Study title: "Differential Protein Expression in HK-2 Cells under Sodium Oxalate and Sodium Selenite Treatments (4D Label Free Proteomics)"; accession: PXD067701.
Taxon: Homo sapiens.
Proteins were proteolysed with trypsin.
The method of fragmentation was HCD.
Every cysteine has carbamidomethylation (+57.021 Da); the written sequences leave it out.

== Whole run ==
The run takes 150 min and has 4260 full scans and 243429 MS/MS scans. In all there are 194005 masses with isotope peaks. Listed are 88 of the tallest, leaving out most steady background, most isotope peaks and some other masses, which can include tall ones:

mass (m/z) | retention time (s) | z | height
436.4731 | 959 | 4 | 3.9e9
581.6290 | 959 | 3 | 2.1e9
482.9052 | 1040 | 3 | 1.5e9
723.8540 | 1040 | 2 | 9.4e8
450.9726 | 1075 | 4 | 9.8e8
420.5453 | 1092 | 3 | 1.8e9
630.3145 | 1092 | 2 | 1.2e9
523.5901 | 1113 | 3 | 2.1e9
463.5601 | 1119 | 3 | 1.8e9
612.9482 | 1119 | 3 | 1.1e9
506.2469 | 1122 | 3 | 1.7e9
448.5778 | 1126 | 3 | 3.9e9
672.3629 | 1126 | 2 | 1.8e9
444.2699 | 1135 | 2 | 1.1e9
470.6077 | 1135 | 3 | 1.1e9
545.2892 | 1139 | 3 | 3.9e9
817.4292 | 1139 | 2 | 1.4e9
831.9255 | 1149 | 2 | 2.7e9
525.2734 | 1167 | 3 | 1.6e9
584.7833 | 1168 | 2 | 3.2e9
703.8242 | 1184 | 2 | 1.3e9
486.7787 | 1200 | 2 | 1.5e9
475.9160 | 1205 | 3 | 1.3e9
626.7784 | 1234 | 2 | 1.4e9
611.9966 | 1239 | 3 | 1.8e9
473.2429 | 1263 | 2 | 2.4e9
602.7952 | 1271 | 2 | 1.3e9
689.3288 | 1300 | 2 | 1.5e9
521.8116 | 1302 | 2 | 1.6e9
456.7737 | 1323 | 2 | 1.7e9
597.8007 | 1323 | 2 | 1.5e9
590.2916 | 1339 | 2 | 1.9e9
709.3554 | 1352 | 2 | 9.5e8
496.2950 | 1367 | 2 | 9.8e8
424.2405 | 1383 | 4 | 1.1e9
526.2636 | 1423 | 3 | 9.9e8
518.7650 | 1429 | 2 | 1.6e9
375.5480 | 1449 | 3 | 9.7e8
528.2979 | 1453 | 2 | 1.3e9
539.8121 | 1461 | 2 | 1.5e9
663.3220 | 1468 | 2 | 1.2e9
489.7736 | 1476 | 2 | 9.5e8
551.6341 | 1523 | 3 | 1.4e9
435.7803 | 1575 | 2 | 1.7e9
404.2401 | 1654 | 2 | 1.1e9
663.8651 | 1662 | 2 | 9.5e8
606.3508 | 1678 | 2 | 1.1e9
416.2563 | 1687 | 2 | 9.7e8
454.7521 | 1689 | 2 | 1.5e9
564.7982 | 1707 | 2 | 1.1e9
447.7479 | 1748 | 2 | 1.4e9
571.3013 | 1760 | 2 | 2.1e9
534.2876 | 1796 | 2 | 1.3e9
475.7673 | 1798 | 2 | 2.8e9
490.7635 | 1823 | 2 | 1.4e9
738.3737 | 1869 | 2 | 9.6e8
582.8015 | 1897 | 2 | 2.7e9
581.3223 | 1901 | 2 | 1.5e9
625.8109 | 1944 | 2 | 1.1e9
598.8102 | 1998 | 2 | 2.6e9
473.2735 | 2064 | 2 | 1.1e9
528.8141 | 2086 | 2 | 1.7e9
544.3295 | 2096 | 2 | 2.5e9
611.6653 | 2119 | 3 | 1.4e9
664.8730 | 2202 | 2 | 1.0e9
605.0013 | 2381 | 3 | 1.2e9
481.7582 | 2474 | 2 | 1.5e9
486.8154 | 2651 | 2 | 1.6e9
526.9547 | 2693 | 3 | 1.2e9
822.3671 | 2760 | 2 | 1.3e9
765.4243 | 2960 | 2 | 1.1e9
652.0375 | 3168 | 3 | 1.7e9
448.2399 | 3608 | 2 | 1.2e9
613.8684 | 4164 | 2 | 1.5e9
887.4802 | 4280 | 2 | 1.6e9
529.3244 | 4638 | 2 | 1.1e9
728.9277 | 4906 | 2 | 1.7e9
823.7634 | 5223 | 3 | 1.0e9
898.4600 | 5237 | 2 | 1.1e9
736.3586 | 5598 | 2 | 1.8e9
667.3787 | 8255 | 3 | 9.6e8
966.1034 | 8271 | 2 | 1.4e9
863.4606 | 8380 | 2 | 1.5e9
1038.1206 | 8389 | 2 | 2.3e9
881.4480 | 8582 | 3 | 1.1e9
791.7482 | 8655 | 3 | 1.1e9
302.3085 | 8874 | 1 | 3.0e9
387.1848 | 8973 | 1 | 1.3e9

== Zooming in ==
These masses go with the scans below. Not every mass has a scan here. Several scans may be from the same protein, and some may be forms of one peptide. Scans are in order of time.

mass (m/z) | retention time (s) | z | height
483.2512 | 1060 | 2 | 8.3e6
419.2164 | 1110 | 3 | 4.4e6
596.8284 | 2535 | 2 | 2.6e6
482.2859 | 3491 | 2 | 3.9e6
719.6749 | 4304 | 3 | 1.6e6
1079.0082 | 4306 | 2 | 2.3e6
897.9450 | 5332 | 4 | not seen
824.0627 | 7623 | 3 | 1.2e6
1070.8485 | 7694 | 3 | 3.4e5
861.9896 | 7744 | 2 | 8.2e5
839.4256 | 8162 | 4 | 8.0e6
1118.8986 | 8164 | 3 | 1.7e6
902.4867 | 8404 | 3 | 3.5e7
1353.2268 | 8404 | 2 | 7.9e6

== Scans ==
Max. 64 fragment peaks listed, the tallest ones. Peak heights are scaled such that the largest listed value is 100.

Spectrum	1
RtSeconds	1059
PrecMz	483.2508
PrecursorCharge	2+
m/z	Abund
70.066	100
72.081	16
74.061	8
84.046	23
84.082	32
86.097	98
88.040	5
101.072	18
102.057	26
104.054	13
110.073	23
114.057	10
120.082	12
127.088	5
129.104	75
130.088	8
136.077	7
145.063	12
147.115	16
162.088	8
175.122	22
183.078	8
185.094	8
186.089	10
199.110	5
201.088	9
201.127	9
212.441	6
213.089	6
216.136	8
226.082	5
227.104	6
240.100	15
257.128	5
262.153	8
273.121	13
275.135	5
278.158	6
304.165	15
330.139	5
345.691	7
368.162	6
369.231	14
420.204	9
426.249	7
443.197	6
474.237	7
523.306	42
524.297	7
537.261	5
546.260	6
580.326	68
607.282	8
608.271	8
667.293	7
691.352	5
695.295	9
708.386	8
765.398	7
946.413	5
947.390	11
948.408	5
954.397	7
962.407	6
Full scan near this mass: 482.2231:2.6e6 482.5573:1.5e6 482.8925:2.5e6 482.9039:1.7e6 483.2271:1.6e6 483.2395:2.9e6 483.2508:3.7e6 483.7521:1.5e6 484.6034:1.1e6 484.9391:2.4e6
Proposed sequence: [+42.0106]-ASGQGPGPPR
ID confidence: 0.99
Protein: Bcl-2 homologous antagonist/killer (BAK1, Q16611)
Assignments:
ion	m/z
y1	175.12
y3	369.23
y4	426.25
y5	523.31
y5(2+)	262.15
y6	580.33
y7	708.39
y8	765.40
b1	114.06
b2	201.09
b5	443.20
y7-NH3	691.35
b2-H2O	183.08
b3-H2O	240.10
b4-H2O	368.16
p-H2O(2+)	474.24
internal SGQ	273.12
immonium P	70.07
immonium Q-NH3	84.05
immonium Q	101.07

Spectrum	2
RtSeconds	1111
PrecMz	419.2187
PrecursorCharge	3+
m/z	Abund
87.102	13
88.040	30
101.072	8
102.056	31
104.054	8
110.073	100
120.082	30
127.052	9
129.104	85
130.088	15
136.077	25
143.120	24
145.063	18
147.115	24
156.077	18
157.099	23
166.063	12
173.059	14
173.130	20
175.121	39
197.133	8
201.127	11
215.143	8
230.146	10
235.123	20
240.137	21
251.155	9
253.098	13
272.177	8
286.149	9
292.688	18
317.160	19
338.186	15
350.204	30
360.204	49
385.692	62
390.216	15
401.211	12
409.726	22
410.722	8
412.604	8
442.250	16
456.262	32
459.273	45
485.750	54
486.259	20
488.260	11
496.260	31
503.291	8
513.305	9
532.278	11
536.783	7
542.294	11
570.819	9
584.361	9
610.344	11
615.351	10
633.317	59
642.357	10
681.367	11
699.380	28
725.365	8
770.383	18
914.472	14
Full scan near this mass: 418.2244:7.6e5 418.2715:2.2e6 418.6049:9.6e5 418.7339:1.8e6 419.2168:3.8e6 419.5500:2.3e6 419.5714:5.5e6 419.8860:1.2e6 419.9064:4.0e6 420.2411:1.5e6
Proposed sequence: DGLSIHHSFSR
ID confidence: 0.98
Protein: Cell surface hyaluronidase CEMIP2 (CEMIP2, Q9UHN6)
Assignments:
ion	m/z
y1	175.12
y4	496.26
y5	633.32
y5(2+)	317.16
y6	770.38
y6(2+)	385.69
y8(2+)	485.75
y9(2+)	542.29
b2	173.06
b5	486.26
a1	88.04
a2	145.06
internal SIH	338.19
immonium H	110.07
immonium F	120.08

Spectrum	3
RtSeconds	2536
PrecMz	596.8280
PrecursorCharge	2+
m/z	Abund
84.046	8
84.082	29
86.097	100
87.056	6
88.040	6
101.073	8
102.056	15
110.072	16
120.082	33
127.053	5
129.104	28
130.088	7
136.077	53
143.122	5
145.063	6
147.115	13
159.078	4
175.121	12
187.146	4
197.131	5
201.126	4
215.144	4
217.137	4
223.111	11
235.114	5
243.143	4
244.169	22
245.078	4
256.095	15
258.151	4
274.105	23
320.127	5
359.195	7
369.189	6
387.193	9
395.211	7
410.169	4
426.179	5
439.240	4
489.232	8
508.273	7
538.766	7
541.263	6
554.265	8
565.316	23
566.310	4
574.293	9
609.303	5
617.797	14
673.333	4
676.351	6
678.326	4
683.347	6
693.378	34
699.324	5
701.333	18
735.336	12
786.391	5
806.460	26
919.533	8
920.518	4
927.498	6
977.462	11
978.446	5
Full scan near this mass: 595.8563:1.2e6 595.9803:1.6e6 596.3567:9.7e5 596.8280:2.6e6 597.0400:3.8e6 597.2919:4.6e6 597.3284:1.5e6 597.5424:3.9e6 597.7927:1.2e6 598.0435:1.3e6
Proposed sequence: GSELIQGLGYR
ID confidence: 0.99
Protein: Cell surface hyaluronidase CEMIP2 (CEMIP2, Q9UHN6)
Assignments:
ion	m/z
y1	175.12
y3	395.21
y5	565.32
y6	693.38
y7	806.46
y8	919.53
b2	145.06
b3	274.11
b4	387.19
y6-NH3	676.35
b2-H2O	127.05
b3-H2O	256.10
b4-H2O	369.19
a4	359.20
immonium E-H2O	84.05
immonium L/I	86.10
immonium Q	101.07
immonium E	102.06
immonium Y	136.08

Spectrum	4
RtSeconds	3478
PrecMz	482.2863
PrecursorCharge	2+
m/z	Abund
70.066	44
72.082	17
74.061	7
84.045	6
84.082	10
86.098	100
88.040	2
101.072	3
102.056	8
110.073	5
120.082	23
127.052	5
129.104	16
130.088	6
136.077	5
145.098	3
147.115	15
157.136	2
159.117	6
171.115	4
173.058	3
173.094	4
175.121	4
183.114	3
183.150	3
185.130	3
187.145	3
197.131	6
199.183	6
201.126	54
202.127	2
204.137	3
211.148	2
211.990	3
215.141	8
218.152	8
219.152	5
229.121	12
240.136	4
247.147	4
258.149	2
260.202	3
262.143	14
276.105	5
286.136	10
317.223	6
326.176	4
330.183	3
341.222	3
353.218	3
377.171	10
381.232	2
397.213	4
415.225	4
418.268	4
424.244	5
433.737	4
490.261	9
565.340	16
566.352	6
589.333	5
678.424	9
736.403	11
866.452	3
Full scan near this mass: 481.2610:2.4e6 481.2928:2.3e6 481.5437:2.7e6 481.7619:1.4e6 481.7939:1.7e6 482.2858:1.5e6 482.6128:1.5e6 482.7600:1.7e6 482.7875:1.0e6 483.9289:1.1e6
Proposed sequence: GDLLFTVAK
ID confidence: 0.99
Protein: Eukaryotic translation initiation factor 3 subunit I (EIF3I, Q13347)
Assignments:
ion	m/z
y1	147.12
y2	218.15
y3	317.22
y4	418.27
y5	565.34
y6	678.42
b2	173.06
b3	286.14
y1-H2O	129.10
y1-NH3	130.09
y2-NH3	201.13
a3	258.15
internal VA	171.12
internal DL	229.12
immonium V	72.08
immonium T	74.06
immonium K-NH3	84.08
immonium L/I	86.10
immonium D	88.04
immonium F	120.08

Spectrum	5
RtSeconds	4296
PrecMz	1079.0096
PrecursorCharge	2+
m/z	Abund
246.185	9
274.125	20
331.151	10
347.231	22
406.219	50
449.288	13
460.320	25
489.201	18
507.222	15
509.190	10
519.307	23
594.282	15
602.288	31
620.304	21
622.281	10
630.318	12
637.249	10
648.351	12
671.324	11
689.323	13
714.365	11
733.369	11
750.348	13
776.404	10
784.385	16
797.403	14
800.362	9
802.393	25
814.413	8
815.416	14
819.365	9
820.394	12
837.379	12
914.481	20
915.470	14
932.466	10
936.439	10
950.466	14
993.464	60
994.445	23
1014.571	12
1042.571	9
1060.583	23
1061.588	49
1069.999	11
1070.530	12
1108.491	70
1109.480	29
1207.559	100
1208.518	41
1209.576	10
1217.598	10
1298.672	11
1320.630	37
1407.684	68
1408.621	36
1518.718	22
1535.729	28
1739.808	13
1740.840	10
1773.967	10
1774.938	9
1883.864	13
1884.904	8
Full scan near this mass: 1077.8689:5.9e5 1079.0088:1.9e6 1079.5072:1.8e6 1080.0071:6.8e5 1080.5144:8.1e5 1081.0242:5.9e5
Proposed sequence: LCGSGFQSIVN[+0.9840]GCQEICVK
ID confidence: 0.98
Protein: 3-ketoacyl-CoA thiolase, mitochondrial (ACAA2, P42765)
Assignments:
ion	m/z
y2	246.19
y3	406.22
y4	519.31
y5	648.35
y6	776.40
y7	936.44
y8	993.46
y9	1108.49
y10	1207.56
y11	1320.63
y12	1407.68
y13	1535.73
y15	1739.81
y17	1883.86
b2	274.13
b3	331.15
b6	622.28
b8	837.38
b9	950.47
y5-H2O	630.32
y13-NH3	1518.72
b8-H2O	819.37
a6	594.28
p-H2O(2+)	1070.00

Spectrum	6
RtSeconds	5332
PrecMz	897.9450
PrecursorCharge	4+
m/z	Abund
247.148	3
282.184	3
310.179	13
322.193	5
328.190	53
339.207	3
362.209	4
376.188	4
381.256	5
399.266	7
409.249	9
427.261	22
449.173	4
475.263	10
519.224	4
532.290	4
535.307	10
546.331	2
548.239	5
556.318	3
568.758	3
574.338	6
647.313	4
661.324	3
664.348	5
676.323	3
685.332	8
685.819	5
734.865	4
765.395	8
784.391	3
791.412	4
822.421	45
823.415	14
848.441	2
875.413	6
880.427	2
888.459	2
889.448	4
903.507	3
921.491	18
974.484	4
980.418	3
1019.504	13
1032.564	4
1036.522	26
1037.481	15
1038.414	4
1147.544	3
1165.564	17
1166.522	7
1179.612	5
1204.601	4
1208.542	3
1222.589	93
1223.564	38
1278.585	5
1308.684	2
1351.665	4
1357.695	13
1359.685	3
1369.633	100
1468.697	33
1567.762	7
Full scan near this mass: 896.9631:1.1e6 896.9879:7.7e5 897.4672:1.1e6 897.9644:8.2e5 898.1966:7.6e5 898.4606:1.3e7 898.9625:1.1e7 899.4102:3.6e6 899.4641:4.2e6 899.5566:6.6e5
Proposed sequence: HQQEQEAEGVAAPADPEMVTLPLQPSSTMGQVGR
ID confidence: 0.60
Competing matches: another sequence or form (confidence 0.40)
Protein: Bcl-2 homologous antagonist/killer (BAK1, Q16611), if the peptide is right
Assignments:
ion	m/z
y10	1019.50
y13	1357.70
b8	980.42
b9(2+)	519.22
b10(2+)	568.76
b12	1278.59

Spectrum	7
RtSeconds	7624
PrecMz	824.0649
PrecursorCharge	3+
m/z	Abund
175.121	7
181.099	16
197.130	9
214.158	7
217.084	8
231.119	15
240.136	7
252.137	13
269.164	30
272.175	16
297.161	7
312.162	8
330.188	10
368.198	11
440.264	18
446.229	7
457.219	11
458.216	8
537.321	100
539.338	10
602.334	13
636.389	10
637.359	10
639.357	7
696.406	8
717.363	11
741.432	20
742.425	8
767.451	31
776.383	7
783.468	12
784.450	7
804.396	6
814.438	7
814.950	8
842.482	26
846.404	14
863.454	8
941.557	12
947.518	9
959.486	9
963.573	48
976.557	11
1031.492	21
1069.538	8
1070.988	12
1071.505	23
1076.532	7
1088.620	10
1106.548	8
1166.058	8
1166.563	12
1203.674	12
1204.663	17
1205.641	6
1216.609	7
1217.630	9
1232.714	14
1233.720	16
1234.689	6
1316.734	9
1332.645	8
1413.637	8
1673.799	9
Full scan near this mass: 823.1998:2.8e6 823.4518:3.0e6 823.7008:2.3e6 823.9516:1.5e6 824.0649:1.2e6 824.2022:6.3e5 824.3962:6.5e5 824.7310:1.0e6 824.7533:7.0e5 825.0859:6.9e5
Proposed sequence: DTIGFDTLGHCFFLEDGIEQR
ID confidence: 0.90
Protein: Cell surface hyaluronidase CEMIP2 (CEMIP2, Q9UHN6)
Assignments:
ion	m/z
y1	175.12
y5	602.33
y6	717.36
y7	846.40
y8	959.49
y9	1106.55
y11	1413.64
y18(2+)	1070.99
b2	217.08
b3-H2O	312.16

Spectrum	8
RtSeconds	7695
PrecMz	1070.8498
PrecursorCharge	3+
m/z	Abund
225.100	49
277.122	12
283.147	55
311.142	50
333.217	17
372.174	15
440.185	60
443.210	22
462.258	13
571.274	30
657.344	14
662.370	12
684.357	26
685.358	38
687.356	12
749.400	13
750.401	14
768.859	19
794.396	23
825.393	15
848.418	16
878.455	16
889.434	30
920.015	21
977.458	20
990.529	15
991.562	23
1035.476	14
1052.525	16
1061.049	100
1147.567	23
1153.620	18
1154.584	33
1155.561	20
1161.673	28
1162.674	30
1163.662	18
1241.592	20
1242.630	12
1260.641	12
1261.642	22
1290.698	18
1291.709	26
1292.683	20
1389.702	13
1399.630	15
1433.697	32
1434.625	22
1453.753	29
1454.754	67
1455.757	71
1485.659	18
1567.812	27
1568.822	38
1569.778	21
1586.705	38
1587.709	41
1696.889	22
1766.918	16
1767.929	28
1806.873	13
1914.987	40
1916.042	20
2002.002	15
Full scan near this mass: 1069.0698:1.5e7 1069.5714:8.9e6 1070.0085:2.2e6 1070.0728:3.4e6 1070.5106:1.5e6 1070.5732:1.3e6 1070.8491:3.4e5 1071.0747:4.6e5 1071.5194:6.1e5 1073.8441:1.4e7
Proposed sequence: RYDSEFQTMLQHLQPTAENAYEYFTK
ID confidence: 0.60
Competing matches: another sequence or form (confidence 0.40)
Protein: Bcl-2 homologous antagonist/killer (BAK1, Q16611), if the peptide is right
Assignments:
ion	m/z
y8	1035.48
b11	1399.63
b12(2+)	768.86
b13(2+)	825.39
b14(2+)	889.43

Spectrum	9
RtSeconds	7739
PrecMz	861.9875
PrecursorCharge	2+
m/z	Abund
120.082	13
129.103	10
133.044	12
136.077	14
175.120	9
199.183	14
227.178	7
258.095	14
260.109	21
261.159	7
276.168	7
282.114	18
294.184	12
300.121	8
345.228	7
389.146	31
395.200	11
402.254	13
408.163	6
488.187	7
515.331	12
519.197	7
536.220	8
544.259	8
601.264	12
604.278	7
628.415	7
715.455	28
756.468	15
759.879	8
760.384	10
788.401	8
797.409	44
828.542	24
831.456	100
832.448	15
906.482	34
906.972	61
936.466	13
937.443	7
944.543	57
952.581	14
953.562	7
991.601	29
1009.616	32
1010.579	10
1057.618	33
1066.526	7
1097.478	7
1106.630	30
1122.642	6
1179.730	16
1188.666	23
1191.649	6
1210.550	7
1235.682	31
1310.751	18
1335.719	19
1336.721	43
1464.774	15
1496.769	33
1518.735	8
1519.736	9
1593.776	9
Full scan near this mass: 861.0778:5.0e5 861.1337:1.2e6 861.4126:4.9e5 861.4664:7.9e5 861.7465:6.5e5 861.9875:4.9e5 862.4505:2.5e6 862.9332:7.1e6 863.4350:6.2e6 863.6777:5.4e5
Proposed sequence: DPSIMGIGPVPAISGALK
ID confidence: 0.90
Protein: 3-ketoacyl-CoA thiolase, mitochondrial (ACAA2, P42765)
Assignments:
ion	m/z
y8	756.47
y10	952.58
y11	1009.62
y13	1179.73
y14	1310.75
b3	300.12
b6	601.26
b14	1335.72
y1-H2O	129.10
y11-H2O	991.60
b3-H2O	282.11
b4-H2O	395.20

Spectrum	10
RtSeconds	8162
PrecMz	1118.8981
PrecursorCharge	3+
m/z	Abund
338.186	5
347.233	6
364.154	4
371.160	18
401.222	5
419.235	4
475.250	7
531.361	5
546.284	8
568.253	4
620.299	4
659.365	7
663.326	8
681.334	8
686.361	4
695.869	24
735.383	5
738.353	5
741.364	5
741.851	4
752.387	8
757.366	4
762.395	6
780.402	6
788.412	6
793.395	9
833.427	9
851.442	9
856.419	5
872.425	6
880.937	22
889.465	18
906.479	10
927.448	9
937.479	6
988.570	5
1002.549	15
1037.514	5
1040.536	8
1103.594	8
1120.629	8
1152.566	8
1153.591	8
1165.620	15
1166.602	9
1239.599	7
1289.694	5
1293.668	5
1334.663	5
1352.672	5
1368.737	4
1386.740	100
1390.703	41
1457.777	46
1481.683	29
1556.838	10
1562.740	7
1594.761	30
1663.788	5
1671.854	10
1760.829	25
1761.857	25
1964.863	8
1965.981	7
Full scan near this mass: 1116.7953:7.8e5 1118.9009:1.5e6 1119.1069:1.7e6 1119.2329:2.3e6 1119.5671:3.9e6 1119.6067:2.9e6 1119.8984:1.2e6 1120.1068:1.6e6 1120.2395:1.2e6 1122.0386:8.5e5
Proposed sequence: LAQDDLHIMDSLELPTGDPQYLTELAHYR
ID confidence: 0.99
Protein: Large ribosomal subunit protein uL4m (MRPL4, Q9BYD3)
Assignments:
ion	m/z
y2	338.19
y3	475.25
y4	546.28
y5	659.37
y6	788.41
y7	889.47
y8	1002.55
y9	1165.62
y10	1293.67
y11	1390.70
y11(2+)	695.87
y13	1562.74
y14	1663.79
y15	1760.83
y15(2+)	880.94
y16(2+)	937.48
b7	793.40
b8	906.48
b9	1037.51
b10	1152.57
b11	1239.60
b11(2+)	620.30
b12	1352.67
b13	1481.68
b13(2+)	741.36
b14	1594.76
y7-NH3	872.43
b10-NH3(2+)	568.25
b12-H2O	1334.66
internal PTGD	371.16

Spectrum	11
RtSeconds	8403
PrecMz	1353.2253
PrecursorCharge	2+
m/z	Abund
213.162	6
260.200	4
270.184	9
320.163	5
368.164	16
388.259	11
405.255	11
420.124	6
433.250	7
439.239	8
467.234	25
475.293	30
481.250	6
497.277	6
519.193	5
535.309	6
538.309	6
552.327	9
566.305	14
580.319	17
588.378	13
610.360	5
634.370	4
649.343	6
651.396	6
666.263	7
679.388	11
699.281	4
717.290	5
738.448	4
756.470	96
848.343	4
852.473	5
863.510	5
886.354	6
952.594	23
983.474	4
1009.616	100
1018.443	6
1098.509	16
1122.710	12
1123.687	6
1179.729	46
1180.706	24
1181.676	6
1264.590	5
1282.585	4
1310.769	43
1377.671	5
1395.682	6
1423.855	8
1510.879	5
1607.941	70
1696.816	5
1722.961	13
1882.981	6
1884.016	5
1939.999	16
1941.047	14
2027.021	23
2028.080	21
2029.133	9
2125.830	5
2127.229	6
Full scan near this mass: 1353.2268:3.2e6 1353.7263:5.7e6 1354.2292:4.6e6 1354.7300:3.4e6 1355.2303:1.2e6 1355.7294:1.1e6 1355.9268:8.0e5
Compared with scan 9, this peptide measures about 982.48 Da heavier. Shared peaks include that scan's y8, y10, y11, y13 and y14. Shifted by that mass: that scan's b3 to 1282.59 (b12 here).
Proposed sequence: IVGYFVSGCDPSIMGIGPVPAISGALK
ID confidence: 0.99
Protein: 3-ketoacyl-CoA thiolase, mitochondrial (ACAA2, P42765)
Assignments:
ion	m/z
y2	260.20
y4	388.26
y5	475.29
y6	588.38
y8	756.47
y10	952.59
y11	1009.62
y12	1122.71
y13	1179.73
y14	1310.77
y15	1423.86
y16	1510.88
y17	1607.94
y18	1722.96
y19	1882.98
y20	1940.00
b2	213.16
b3	270.18
b4	433.25
b5	580.32
b6	679.39
b9	983.47
b10	1098.51
b12	1282.59
b13	1395.68
b16	1696.82
y8-H2O	738.45
b12-H2O	1264.59
b13-H2O	1377.67
a4	405.26
a5	552.33
a6	651.40
internal VGY	320.16
internal GYF	368.16
internal SGCD	420.12
internal VGYF	467.23
internal PAISGA	497.28

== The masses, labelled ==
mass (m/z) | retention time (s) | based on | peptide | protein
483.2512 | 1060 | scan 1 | [+42.0106]-ASGQGPGPPR | BAK1
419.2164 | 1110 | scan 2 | DGLSIHHSFSR | CEMIP2
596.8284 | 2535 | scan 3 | GSELIQGLGYR | CEMIP2
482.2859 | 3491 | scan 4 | GDLLFTVAK | EIF3I
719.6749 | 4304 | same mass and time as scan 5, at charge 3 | LCGSGFQSIVN[+0.9840]GCQEICVK | ACAA2
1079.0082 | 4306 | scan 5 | LCGSGFQSIVN[+0.9840]GCQEICVK | ACAA2
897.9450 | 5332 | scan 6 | HQQEQEAEGVAAPADPEMVTLPLQPSSTMGQVGR (uncertain) | BAK1, if the peptide is right
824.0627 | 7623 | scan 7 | DTIGFDTLGHCFFLEDGIEQR | CEMIP2
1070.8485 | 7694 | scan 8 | RYDSEFQTMLQHLQPTAENAYEYFTK (uncertain) | BAK1, if the peptide is right
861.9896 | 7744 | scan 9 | DPSIMGIGPVPAISGALK | ACAA2
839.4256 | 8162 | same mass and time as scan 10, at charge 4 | LAQDDLHIMDSLELPTGDPQYLTELAHYR | MRPL4
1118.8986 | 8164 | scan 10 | LAQDDLHIMDSLELPTGDPQYLTELAHYR | MRPL4
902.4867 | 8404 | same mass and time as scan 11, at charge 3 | IVGYFVSGCDPSIMGIGPVPAISGALK | ACAA2
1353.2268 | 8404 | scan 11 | IVGYFVSGCDPSIMGIGPVPAISGALK | ACAA2

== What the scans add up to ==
- Scans 2, 3 and 7: 3 peptides of Cell surface hyaluronidase CEMIP2 (CEMIP2, Q9UHN6). These scans cover residues 335-345, 570-580 and 594-614 of its 1383 residues.
- Scans 5, 9 and 11: 3 peptides of 3-ketoacyl-CoA thiolase, mitochondrial (ACAA2, P42765). These scans cover residues 91-109 and 279-305 of its 397 residues.